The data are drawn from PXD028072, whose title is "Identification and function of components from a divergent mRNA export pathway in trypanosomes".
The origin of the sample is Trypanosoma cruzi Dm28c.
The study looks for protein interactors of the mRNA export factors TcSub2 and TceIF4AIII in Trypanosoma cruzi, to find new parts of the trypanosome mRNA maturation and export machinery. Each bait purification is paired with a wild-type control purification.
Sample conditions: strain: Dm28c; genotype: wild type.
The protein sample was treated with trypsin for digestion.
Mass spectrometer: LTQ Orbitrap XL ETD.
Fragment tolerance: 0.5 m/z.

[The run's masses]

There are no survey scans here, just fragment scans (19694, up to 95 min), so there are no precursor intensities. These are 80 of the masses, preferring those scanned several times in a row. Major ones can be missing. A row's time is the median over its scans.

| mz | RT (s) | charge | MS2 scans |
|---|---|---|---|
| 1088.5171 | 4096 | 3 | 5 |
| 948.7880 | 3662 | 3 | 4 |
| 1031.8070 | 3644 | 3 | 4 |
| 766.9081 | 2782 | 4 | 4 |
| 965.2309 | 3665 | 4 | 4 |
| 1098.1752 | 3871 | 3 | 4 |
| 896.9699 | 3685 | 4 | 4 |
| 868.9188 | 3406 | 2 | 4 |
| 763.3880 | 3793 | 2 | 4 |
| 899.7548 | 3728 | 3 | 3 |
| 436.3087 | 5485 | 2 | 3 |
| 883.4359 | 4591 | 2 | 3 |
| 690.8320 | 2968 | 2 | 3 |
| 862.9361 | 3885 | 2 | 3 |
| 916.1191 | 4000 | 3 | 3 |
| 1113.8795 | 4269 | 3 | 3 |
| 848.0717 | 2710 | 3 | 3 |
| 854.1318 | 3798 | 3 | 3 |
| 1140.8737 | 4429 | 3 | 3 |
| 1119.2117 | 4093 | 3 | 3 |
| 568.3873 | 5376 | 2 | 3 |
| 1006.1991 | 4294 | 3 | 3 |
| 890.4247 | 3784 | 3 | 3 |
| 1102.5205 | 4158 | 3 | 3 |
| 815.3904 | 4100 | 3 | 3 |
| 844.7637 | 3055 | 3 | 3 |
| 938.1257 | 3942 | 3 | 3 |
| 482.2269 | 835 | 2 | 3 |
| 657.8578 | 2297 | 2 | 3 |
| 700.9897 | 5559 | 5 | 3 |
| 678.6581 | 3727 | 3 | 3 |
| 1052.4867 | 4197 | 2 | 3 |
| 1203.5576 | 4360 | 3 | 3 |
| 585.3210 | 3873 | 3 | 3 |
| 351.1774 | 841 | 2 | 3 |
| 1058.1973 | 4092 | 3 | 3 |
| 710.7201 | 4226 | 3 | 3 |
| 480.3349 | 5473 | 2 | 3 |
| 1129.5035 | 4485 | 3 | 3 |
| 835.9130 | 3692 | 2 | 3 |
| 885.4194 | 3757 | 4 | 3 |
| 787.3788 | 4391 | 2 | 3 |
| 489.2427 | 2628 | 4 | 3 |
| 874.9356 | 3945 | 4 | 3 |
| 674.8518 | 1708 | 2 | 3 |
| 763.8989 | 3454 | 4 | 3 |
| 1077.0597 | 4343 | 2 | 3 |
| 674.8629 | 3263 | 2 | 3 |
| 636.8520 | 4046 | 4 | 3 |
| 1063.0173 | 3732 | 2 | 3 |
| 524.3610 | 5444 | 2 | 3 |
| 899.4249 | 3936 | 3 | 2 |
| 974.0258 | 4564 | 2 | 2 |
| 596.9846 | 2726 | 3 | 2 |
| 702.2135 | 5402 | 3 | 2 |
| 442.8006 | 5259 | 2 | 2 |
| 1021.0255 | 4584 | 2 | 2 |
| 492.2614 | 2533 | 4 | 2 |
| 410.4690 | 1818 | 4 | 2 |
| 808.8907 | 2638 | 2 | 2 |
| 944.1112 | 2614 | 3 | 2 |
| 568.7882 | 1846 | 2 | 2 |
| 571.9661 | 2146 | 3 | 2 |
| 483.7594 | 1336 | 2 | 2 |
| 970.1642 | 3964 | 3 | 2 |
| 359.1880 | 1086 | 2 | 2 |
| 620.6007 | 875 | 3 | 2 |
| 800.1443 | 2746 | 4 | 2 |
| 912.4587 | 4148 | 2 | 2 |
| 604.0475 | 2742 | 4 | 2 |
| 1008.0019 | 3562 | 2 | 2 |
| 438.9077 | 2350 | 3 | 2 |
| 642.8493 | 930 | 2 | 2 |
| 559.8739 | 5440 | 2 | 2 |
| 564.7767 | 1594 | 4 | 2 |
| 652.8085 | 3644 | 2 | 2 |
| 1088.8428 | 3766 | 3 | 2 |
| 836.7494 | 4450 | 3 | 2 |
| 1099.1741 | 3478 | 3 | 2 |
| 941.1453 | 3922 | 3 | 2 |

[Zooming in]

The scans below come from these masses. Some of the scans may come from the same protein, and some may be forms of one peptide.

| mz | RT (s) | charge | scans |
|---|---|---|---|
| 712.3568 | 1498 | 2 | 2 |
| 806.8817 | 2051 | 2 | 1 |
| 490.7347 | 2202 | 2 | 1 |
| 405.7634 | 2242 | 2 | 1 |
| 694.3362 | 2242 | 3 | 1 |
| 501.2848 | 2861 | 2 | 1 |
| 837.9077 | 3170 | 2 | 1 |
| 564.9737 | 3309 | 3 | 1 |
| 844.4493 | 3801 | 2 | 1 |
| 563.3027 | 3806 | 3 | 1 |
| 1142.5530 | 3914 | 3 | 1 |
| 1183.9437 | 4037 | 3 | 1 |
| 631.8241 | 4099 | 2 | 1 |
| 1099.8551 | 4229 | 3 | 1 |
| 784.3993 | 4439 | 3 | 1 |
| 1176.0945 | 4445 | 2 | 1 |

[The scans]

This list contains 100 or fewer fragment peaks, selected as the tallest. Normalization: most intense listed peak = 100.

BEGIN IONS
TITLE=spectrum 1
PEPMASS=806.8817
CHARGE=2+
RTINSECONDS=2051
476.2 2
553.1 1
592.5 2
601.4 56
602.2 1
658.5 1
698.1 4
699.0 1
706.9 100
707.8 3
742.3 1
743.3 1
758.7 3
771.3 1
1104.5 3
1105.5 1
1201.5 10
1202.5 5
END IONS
Best match: SLPNPPSNSGADATER (0.90)
Source protein: Aminotransferase class IV (TCDM_04704, V5B0F3)
Identified fragments:
y4	476.2
y11	1104.5
y12	1201.5
y12++	601.4
y14++	706.9
y12-H2O++	592.5
y11 M+1	1105.5
y12 M+1	1202.5

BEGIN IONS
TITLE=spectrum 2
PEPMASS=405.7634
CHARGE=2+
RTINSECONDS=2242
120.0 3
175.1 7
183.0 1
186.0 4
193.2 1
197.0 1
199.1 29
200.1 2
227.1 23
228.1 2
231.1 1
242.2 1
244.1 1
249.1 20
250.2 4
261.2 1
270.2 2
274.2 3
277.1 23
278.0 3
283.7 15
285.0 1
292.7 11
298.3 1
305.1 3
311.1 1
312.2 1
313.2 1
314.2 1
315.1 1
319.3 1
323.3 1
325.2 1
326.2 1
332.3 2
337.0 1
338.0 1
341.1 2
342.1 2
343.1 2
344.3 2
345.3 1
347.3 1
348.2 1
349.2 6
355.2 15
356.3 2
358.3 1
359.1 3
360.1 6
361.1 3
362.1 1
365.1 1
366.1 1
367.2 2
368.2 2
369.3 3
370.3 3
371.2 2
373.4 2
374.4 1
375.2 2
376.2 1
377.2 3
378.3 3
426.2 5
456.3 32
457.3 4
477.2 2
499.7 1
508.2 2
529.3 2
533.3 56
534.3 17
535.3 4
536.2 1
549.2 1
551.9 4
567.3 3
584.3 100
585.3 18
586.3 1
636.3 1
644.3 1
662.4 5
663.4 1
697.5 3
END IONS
Best match: IIQAPLR (0.75)
Source protein: Aminotransferase class IV (TCDM_04704, V5B0F3), if the peptide is right
Identified fragments:
y1	175.1
y4	456.3
y5	584.3
y5++	292.7
y6	697.5
y6++	349.2
b2	227.1
b3	355.2
b4	426.2
y3-H2O	367.2
y5-NH3	567.3
a2	199.1
b3 M+1	356.3
y4 M+1	457.3
y5 M+1	585.3

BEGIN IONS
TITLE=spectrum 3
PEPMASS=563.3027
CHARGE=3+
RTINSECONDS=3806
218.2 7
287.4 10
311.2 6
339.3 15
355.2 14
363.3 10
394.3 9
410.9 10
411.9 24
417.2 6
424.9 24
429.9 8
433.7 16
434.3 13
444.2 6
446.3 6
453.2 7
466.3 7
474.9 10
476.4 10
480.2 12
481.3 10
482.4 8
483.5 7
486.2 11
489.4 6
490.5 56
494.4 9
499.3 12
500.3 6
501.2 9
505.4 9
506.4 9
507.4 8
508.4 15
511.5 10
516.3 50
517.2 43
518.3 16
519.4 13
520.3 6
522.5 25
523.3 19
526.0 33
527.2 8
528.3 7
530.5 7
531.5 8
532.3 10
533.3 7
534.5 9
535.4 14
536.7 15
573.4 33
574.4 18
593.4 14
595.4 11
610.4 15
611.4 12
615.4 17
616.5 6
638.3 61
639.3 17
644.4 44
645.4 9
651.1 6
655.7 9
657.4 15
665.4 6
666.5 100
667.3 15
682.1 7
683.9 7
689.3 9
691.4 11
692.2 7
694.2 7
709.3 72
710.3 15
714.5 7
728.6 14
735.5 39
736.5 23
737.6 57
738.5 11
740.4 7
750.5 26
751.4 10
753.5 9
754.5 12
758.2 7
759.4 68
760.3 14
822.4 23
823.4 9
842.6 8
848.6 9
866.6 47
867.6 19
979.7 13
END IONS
Best match: IPATVIGTILADESC(cam)K (0.99)
Source protein: Aminotransferase class IV (TCDM_04704, V5B0F3)
Identified fragments:
y3	394.3
y5	638.3
y6	709.3
y7	822.4
b6	595.4
b8	753.5
b9	866.6
b9++	433.7
b10	979.7
b10++	490.5
b11++	526.0
b9-H2O	848.6
a4 or y6++	355.2
b14++ or y6-H2O	691.4
y5 M+1	639.3
y6 M+1	710.3
y7 M+1	823.4
b9 M+1	867.6

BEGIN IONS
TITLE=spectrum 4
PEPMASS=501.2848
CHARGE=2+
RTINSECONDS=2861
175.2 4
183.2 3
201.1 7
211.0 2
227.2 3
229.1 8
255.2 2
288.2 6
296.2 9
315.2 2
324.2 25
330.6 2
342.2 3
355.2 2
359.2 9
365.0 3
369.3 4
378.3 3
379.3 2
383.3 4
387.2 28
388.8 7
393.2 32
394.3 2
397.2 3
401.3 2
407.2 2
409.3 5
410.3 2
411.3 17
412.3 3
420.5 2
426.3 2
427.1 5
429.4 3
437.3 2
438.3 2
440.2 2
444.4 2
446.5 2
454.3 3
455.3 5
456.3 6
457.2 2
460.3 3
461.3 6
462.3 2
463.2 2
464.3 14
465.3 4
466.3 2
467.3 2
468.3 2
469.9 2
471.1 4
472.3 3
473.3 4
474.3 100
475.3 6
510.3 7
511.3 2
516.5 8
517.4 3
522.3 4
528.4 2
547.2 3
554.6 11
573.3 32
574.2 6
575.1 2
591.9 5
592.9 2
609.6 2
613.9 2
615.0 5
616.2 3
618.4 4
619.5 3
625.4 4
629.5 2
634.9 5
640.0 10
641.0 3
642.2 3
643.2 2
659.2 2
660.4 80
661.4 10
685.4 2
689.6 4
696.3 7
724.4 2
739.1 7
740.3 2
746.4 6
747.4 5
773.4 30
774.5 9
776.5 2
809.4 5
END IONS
Best match: EVISVDALR (0.99)
Source protein: Aminotransferase class IV (TCDM_04704, V5B0F3)
Identified fragments:
y1	175.2
y2	288.2
y3	359.2
y4	474.3
y5	573.3
y6	660.4
y7	773.4
y7++	387.2
b2	229.1
y4-H2O	456.3
b2-H2O	211.0
b3-H2O	324.2
b4-H2O	411.3
b5-H2O	510.3
b6-H2O	625.4
a2	201.1
b4-H2O M+1	412.3
y4 M+1	475.3
b5-H2O M+1	511.3
y5 M+1	574.2
y6 M+1	661.4
y7 M+1	774.5

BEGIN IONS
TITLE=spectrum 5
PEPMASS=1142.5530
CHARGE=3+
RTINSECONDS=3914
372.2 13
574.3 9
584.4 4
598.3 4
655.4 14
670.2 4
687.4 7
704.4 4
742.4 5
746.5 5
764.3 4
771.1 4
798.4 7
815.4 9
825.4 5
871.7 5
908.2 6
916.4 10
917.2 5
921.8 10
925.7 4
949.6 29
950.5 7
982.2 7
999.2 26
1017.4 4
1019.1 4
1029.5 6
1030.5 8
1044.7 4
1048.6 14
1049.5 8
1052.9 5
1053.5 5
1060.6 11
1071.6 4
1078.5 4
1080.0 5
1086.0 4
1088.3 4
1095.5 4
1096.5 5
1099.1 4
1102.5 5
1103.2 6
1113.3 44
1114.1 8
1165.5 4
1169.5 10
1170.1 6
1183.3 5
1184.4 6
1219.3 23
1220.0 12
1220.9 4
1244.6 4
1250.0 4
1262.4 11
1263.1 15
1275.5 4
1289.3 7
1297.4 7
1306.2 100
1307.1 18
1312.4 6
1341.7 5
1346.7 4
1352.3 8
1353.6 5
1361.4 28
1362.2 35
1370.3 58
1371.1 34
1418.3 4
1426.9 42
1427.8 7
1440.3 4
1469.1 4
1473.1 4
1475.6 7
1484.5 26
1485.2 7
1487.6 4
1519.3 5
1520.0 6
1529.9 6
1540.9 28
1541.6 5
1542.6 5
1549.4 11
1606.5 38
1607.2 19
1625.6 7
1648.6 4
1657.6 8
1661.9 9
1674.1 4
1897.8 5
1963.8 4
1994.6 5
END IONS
Best match: ITDEDIQSSVLEVVGSNVSTC(cam)YITC(cam)PADPKK (0.99)
Source protein: CFA20 domain-containing protein (C4B63_58g117, A0A2V2V023)
Identified fragments:
y3	372.2
y6	655.4
y8	916.4
y9	1029.5
y13	1540.9
y17	1897.8
y17++	949.6
y18++	999.2
y19++	1048.6
y20++	1113.3
y21++	1169.5
y22++	1219.3
y23++	1262.4
y25++	1370.3
y26++	1426.9
y27++	1484.5
y29++	1606.5
b5	574.3
b6	687.4
y25-H2O++	1361.4
a10	1060.6
y7 or b7	815.4
y24++ or b24++	1306.2
y8 M+1	917.2

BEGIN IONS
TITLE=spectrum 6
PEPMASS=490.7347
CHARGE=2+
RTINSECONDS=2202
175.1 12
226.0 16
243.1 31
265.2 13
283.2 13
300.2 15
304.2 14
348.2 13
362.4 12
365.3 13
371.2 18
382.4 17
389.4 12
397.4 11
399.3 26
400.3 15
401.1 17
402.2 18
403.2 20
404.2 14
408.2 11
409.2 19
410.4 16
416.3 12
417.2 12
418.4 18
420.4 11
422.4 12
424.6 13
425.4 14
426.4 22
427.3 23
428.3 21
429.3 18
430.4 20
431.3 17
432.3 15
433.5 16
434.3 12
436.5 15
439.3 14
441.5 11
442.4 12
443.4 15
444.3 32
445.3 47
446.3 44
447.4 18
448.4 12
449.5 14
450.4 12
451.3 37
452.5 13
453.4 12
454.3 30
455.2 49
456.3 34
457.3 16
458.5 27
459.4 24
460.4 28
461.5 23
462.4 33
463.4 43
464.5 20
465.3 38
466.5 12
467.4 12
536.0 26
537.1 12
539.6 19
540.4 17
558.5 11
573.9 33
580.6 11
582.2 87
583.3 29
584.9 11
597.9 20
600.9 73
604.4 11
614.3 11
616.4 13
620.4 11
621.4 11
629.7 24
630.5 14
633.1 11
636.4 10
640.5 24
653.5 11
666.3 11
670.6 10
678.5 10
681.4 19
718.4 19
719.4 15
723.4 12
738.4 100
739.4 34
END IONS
Best match: NQGVMFER (0.99)
Source protein: Aminotransferase class IV (TCDM_04704, V5B0F3)
Identified fragments:
y1	175.1
y2	304.2
y3	451.3
y4	582.2
y5	681.4
y6	738.4
b2	243.1
b3	300.2
b4	399.3
b3-NH3	283.2
y3 M+1	452.5
y4 M+1	583.3
y6 M+1	739.4

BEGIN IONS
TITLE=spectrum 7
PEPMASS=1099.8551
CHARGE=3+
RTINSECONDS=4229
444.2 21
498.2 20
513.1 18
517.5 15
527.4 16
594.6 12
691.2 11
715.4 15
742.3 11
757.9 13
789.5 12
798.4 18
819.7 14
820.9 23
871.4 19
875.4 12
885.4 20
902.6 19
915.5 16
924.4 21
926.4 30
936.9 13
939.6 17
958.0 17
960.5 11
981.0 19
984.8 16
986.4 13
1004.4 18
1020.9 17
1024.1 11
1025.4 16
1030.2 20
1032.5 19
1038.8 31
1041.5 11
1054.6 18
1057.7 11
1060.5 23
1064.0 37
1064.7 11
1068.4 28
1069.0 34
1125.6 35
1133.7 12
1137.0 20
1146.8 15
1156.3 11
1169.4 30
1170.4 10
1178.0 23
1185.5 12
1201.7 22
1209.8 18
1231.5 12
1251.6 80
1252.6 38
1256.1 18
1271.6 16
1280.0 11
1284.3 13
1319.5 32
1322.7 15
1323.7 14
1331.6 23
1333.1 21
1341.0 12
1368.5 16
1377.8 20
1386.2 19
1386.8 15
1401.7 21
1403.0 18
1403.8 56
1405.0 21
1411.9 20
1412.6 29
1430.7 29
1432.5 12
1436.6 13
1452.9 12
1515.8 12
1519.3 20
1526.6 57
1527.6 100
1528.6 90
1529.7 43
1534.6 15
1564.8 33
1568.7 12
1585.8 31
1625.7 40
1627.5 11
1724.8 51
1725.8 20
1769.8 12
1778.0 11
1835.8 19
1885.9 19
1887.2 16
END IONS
Against scan 5, this peptide measures about 128.09 Da lighter. Moved by the same mass, divided by the ion's charge: that scan's y6 to 527.4 (y5 here), y13 to 1412.6 (y12 here), y17 to 1769.8 (y16 here), y19++ to 984.8 (y18++ here).
Best match: ITDEDIQSSVLEVVGSNVSTC(cam)YITC(cam)PADPK (0.90)
Source protein: CFA20 domain-containing protein (C4B63_58g117, A0A2V2V023)
Identified fragments:
y5	527.4
y9	1064.7
y12	1412.6
y14	1625.7
y16	1769.8
y18++	984.8
b11	1201.7
b15	1585.8
b18	1885.9
b25++	1386.2
b28++	1527.6
b7-NH3	798.4

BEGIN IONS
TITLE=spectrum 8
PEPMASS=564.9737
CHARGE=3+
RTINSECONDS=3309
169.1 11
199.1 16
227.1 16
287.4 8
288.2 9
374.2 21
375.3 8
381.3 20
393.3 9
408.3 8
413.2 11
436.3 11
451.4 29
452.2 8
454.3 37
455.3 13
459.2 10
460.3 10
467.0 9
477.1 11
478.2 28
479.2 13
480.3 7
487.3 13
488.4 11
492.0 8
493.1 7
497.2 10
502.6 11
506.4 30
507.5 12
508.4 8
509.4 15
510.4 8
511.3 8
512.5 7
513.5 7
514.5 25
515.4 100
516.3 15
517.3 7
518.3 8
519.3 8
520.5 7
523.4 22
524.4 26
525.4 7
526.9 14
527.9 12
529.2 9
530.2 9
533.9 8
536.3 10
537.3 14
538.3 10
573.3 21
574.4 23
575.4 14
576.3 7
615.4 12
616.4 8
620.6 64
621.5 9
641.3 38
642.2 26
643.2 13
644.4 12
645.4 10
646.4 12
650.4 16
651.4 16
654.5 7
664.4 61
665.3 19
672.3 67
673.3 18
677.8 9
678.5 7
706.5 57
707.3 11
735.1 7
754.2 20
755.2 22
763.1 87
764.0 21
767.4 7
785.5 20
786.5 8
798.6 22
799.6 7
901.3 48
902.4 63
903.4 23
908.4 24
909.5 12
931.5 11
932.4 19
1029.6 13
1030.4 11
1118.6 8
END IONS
Best match: PAIGDPLPFIGTTTHR (0.99)
Source protein: STOP axonemal protein (TCDM_07246, V5BF29)
Identified fragments:
y3	413.2
y5	615.4
y6	672.3
y7	785.5
y7++	393.3
y8	932.4
y8++	467.0
y9	1029.6
y9++	515.4
y11++	620.6
y12++	677.8
y13++	706.5
y14++	763.1
y15++	798.6
b2	169.1
b5	454.3
b7	664.4
b8++	381.3
b9	908.4
b13++	641.3
y4-NH3	497.2
y6-H2O	654.5
y7-H2O	767.4
y9-H2O++	506.4
b7-H2O	646.4
b5 M+1	455.3
b7 M+1	665.3
y6 M+1	673.3
y7 M+1	786.5
b9 M+1	909.5

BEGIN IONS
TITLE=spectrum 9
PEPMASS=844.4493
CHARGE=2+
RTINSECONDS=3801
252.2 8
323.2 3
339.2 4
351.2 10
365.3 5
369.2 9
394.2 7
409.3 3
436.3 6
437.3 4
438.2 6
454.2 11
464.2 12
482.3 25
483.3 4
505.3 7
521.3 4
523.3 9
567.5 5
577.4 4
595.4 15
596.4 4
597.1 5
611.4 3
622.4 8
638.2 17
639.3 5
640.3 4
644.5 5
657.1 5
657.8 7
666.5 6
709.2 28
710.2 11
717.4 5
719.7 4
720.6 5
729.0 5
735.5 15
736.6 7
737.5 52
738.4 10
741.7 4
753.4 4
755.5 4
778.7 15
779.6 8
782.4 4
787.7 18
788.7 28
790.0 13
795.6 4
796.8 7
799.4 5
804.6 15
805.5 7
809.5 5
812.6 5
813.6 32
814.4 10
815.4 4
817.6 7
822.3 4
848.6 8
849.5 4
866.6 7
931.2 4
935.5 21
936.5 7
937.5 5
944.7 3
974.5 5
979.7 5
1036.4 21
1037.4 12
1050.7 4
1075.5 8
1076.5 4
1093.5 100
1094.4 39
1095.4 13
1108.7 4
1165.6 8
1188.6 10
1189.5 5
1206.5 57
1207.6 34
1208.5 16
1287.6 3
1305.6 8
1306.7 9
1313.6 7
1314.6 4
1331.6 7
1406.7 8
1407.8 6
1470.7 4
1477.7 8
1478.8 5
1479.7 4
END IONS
Same neutral mass as scan 3, in a different charge state and at about the same time. The peaks in common include that scan's b6, b8, b9, b10, y3, y5, y6 and y7.
Best match: IPATVIGTILADESC(cam)K (0.99)
Source protein: Aminotransferase class IV (TCDM_04704, V5B0F3)
Identified fragments:
y3	394.2
y4	523.3
y5	638.2
y6	709.2
y7	822.3
y8	935.5
y9	1036.4
y10	1093.5
y11	1206.5
y12	1305.6
y13	1406.7
y14	1477.7
y15++	787.7
b5	482.3
b6	595.4
b8	753.4
b9	866.6
b10	979.7
b11	1050.7
b12	1165.6
y4-H2O	505.3
y10-H2O	1075.5
y11-H2O	1188.6
y12-H2O	1287.6
b4-H2O	365.3
b5-H2O	464.2
b6-H2O	577.4
b8-H2O	735.5
b9-H2O	848.6
a5	454.2
b5 M+1	483.3
b6 M+1	596.4
y5 M+1	639.3
y6 M+1	710.2
b8-H2O M+1	736.6
b9-H2O M+1	849.5
y8 M+1	936.5
y9 M+1	1037.4
y10 M+1	1094.4
y11 M+1	1207.6
y13 M+1	1407.8
y14 M+1	1478.8

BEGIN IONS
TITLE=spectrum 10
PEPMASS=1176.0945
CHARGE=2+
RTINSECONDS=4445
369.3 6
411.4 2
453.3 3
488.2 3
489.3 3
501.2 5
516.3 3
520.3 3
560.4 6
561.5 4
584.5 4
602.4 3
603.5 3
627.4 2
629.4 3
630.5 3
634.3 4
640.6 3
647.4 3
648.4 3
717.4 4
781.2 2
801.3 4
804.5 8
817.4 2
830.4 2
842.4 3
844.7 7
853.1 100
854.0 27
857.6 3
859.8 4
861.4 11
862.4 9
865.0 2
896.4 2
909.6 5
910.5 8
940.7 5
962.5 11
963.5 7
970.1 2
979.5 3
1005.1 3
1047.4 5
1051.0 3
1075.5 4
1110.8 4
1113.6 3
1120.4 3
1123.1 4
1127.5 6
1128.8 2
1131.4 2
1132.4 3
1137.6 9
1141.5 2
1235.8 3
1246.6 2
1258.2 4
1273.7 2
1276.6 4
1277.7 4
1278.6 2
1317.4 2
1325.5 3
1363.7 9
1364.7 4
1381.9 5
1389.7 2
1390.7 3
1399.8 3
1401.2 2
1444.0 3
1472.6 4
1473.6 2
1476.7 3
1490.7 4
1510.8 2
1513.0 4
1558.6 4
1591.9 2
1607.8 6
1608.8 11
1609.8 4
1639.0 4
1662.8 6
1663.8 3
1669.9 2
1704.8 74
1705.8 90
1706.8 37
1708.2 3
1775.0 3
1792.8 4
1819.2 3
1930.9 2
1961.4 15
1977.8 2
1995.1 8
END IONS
Best match: FVTWLPPFSNSLTTAEAWQR (0.99)
Source protein: Aminotransferase class IV (TCDM_04704, V5B0F3)
Identified fragments:
y3	489.3
y4	560.4
y7	861.4
y8	962.5
y12	1363.7
y13	1510.8
y14	1607.8
y15	1704.8
y15++	853.1
y16++	909.6
b5	647.4
b12	1389.7
b13	1490.7
b14	1591.9
b15	1662.8
b4-H2O	516.3
b5-H2O	629.4
y8 M+1	963.5
y12 M+1	1364.7
b15 M+1	1663.8
y15 M+1	1705.8

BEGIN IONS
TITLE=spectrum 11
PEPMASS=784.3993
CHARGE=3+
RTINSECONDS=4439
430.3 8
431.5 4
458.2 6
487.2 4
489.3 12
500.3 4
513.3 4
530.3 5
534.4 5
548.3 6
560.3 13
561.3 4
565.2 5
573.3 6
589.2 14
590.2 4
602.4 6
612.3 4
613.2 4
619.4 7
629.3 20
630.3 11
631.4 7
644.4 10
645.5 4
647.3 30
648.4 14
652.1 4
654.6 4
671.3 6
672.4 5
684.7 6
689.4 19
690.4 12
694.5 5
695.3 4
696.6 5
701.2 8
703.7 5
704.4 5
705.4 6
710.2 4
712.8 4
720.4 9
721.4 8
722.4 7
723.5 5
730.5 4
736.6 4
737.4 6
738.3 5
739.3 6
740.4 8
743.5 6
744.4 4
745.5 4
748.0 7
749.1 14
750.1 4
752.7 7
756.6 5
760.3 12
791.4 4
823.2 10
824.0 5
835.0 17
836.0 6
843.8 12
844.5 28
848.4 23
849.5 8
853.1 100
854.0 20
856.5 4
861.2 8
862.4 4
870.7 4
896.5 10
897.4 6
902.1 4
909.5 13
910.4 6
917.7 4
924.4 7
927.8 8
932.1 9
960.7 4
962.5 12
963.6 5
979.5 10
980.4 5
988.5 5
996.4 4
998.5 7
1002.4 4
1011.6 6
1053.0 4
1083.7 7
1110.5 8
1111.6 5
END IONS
Same neutral mass as scan 10, at another charge and at about the same time. The peaks in common include scan 10's b5, y3, y4, y8, y15++ and y16++.
Best match: FVTWLPPFSNSLTTAEAWQR (0.99)
Source protein: Aminotransferase class IV (TCDM_04704, V5B0F3)
Identified fragments:
y3	489.3
y4	560.3
y5	689.4
y6	760.3
y8	962.5
y15++	853.1
y16++	909.5
b4	534.4
b5	647.3
b8	988.5
b16++	896.5
b17++	932.1
b15-H2O++	823.2
y4 M+1	561.3
b5 M+1	648.4
y8 M+1	963.6

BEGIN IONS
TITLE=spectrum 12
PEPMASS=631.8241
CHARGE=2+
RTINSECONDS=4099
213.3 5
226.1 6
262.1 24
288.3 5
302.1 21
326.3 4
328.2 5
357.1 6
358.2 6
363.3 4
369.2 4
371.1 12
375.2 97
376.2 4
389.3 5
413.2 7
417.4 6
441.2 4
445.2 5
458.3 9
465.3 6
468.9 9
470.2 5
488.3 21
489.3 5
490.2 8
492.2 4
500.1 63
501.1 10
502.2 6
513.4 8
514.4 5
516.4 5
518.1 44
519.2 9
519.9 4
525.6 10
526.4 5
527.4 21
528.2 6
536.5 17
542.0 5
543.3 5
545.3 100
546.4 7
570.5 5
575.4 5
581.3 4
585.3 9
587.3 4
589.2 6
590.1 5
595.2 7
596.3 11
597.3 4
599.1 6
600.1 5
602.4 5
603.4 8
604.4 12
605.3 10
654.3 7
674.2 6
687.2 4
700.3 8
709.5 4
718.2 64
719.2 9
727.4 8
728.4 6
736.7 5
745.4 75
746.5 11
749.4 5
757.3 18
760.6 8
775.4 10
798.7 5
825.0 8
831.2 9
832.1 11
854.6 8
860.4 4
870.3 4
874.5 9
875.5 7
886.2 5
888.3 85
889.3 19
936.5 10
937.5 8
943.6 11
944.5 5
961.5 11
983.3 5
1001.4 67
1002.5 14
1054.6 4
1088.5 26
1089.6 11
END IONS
Best match: (ac)-MQSELSGILSR (0.98)
Source protein: Aminotransferase class IV (TCDM_04704, V5B0F3)
Identified fragments:
y2	262.1
y3	375.2
y4	488.3
y5	545.3
y7	745.4
y8	874.5
y9	961.5
y10	1089.6
b2	302.1
b3	389.3
b4	518.1
b6	718.2
b7	775.4
b8	888.3
b9	1001.4
b10	1088.5
y7-H2O	727.4
b3-H2O	371.1
b4-H2O	500.1
b6-H2O	700.3
b7-H2O	757.3
a4	490.2
a8	860.4
y3 M+1	376.2
y4 M+1	489.3
b4 M+1	519.2
y5 M+1	546.4
b6 M+1	719.2
y7 M+1	746.5
y8 M+1	875.5
b8 M+1	889.3
b9 M+1	1002.5

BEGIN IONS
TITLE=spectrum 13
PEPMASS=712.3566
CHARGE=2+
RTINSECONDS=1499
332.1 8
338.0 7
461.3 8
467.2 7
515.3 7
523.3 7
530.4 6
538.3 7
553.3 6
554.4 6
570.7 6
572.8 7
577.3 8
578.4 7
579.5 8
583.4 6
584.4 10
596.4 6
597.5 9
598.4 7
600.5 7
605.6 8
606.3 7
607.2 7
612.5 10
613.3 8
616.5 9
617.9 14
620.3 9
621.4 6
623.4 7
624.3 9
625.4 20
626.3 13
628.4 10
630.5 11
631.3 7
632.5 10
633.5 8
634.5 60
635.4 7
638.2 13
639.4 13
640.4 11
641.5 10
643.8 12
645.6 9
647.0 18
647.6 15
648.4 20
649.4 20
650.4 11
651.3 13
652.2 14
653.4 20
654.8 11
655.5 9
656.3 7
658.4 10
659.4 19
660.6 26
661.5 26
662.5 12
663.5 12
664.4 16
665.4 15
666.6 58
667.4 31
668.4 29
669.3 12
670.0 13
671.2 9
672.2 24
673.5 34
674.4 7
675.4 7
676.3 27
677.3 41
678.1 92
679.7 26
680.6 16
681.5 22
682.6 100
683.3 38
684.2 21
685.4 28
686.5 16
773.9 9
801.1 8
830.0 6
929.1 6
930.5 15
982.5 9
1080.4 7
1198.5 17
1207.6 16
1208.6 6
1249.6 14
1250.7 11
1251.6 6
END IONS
Best match: unknown

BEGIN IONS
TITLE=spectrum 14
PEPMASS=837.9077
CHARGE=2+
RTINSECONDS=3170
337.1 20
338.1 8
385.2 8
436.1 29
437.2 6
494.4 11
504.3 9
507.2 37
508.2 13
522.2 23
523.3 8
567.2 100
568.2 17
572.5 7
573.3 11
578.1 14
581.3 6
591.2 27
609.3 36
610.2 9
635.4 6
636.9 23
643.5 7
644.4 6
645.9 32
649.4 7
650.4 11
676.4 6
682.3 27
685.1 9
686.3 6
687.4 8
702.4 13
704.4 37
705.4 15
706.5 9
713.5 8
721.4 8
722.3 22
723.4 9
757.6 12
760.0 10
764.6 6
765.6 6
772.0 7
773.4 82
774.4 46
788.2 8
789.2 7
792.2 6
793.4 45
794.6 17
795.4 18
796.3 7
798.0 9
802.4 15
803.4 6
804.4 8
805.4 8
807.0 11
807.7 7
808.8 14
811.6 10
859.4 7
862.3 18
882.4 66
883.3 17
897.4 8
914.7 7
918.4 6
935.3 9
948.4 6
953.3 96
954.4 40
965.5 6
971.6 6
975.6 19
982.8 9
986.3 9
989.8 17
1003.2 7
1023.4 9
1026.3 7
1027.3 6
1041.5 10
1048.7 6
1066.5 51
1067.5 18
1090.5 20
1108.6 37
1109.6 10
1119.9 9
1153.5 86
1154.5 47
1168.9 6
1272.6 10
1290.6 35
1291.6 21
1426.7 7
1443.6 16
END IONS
Best match: (ac)-TQLHSIASLDYGDGR (0.99)
Source protein: STOP axonemal protein (TCDM_07246, V5BF29)
Identified fragments:
y5	567.2
y6	682.3
y7	795.4
y8	882.4
y9	953.3
y10	1066.5
y11	1153.5
y12	1290.6
y12++	645.9
y13++	702.4
b3	385.2
b4	522.2
b5	609.3
b6	722.3
b7	793.4
b10	1108.6
b13	1443.6
y12-H2O	1272.6
b5-H2O	591.2
b6-H2O	704.4
b10-H2O	1090.5
b13-NH3	1426.7
a5	581.3
a9	965.5
b4 M+1	523.3
y5 M+1	568.2
b5 M+1	610.2
b6 M+1	723.4
y7 M+1	796.3
y8 M+1	883.3
y9 M+1	954.4
y10 M+1	1067.5
b10 M+1	1109.6
y11 M+1	1154.5
y12 M+1	1291.6

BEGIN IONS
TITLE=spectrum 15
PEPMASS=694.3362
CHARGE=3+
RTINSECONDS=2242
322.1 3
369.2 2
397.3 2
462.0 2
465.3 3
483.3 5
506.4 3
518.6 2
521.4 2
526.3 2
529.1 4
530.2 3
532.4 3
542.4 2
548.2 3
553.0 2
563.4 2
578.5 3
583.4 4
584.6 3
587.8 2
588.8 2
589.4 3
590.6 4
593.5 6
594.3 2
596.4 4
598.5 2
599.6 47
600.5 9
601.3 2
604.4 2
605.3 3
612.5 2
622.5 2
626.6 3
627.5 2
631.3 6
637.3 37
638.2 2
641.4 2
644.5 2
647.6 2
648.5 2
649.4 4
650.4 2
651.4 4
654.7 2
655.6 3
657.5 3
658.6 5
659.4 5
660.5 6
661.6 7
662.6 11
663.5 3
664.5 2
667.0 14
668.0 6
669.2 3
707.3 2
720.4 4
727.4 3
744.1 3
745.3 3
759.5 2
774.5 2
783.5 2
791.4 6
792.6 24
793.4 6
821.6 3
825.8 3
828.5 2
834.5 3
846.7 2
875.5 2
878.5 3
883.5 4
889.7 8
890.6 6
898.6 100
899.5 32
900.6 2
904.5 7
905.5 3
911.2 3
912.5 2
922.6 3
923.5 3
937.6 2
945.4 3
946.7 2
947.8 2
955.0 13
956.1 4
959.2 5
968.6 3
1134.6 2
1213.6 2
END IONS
Best match: ATLPDNRDFETTHSVSYK (0.99)
Source protein: STOP axonemal protein (TCDM_07246, V5BF29)
Identified fragments:
y3	397.3
y5	583.4
y6	720.4
y8	922.6
y13++	792.6
y15++	898.6
y16++	955.0
y16+++	637.3
b8	883.5
y15-H2O++	889.7
y15+++ or y10++	599.6

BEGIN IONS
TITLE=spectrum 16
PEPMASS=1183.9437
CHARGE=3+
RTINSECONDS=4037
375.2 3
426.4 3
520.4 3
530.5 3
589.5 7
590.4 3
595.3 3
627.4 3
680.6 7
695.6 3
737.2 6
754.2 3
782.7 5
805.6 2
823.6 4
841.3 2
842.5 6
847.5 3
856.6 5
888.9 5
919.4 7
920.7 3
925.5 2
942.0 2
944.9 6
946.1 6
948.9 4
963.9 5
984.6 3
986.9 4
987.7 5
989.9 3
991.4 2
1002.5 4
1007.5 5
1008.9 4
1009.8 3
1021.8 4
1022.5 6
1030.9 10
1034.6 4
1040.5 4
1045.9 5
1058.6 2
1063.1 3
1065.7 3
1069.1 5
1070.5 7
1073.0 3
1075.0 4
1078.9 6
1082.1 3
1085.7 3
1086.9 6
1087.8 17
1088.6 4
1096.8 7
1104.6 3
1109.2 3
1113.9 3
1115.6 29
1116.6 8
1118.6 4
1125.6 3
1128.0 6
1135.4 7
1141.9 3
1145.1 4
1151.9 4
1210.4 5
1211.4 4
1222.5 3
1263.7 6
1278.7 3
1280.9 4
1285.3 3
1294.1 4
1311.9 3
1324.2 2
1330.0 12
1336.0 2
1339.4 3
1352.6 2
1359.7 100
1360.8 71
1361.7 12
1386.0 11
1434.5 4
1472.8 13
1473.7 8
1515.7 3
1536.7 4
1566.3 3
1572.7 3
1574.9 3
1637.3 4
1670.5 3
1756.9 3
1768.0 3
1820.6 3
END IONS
Best match: LYENC(cam)VLAATSKPLTDEATLPFPVESVTQSIR (0.99)
Source protein: Aminotransferase class IV (TCDM_04704, V5B0F3)
Identified fragments:
y3	375.2
y8	919.4
y10	1115.6
y12	1359.7
y13	1472.8
y24++	1294.1
y25++	1330.0
y26++	1386.0
y29++	1572.7
y30++	1637.3
b9	1034.6
b11	1222.5
b16++	888.9
b20-NH3++	1087.8
b19-H2O++ or b19-NH3++	1030.9
y10 M+1	1116.6
y12 M+1	1360.8

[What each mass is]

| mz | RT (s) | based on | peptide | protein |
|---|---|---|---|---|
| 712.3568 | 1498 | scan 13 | unassigned | - |
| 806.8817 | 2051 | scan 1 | SLPNPPSNSGADATER | Aminotransferase class IV (V5B0F3) |
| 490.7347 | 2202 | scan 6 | NQGVMFER | Aminotransferase class IV (V5B0F3) |
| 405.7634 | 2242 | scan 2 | IIQAPLR (uncertain) | Aminotransferase class IV (V5B0F3), if the peptide is right |
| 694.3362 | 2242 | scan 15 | ATLPDNRDFETTHSVSYK | STOP axonemal protein (V5BF29) |
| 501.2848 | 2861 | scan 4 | EVISVDALR | Aminotransferase class IV (V5B0F3) |
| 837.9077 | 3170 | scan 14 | (ac)-TQLHSIASLDYGDGR | STOP axonemal protein (V5BF29) |
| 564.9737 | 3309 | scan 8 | PAIGDPLPFIGTTTHR | STOP axonemal protein (V5BF29) |
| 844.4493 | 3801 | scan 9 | IPATVIGTILADESC(cam)K | Aminotransferase class IV (V5B0F3) |
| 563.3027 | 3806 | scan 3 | IPATVIGTILADESC(cam)K | Aminotransferase class IV (V5B0F3) |
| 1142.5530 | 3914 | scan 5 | ITDEDIQSSVLEVVGSNVSTC(cam)YITC(cam)PADPKK | CFA20 domain-containing protein (A0A2V2V023) |
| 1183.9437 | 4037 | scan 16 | LYENC(cam)VLAATSKPLTDEATLPFPVESVTQSIR | Aminotransferase class IV (V5B0F3) |
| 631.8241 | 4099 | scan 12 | (ac)-MQSELSGILSR | Aminotransferase class IV (V5B0F3) |
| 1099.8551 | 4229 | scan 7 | ITDEDIQSSVLEVVGSNVSTC(cam)YITC(cam)PADPK | CFA20 domain-containing protein (A0A2V2V023) |
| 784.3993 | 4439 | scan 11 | FVTWLPPFSNSLTTAEAWQR | Aminotransferase class IV (V5B0F3) |
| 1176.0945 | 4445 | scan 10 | FVTWLPPFSNSLTTAEAWQR | Aminotransferase class IV (V5B0F3) |

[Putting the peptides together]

- Scans 1, 3, 4, 6, 9, 10, 11, 12 and 16: 7 peptides of Aminotransferase class IV (TCDM_04704, V5B0F3). These scans cover residues 97-123, 134-158, 169-176, 182-213 and 230-249 of its 469 residues. Scan 2 may belong here too.
- Scans 5 and 7: 2 peptides of CFA20 domain-containing protein (C4B63_58g117, A0A2V2V023). These scans cover residues 37-67 of its 264 residues.
- Scans 8, 14 and 15: 3 peptides of STOP axonemal protein (TCDM_07246, V5BF29). These scans cover residues 2-16, 100-115 and 209-226 of its 298 residues.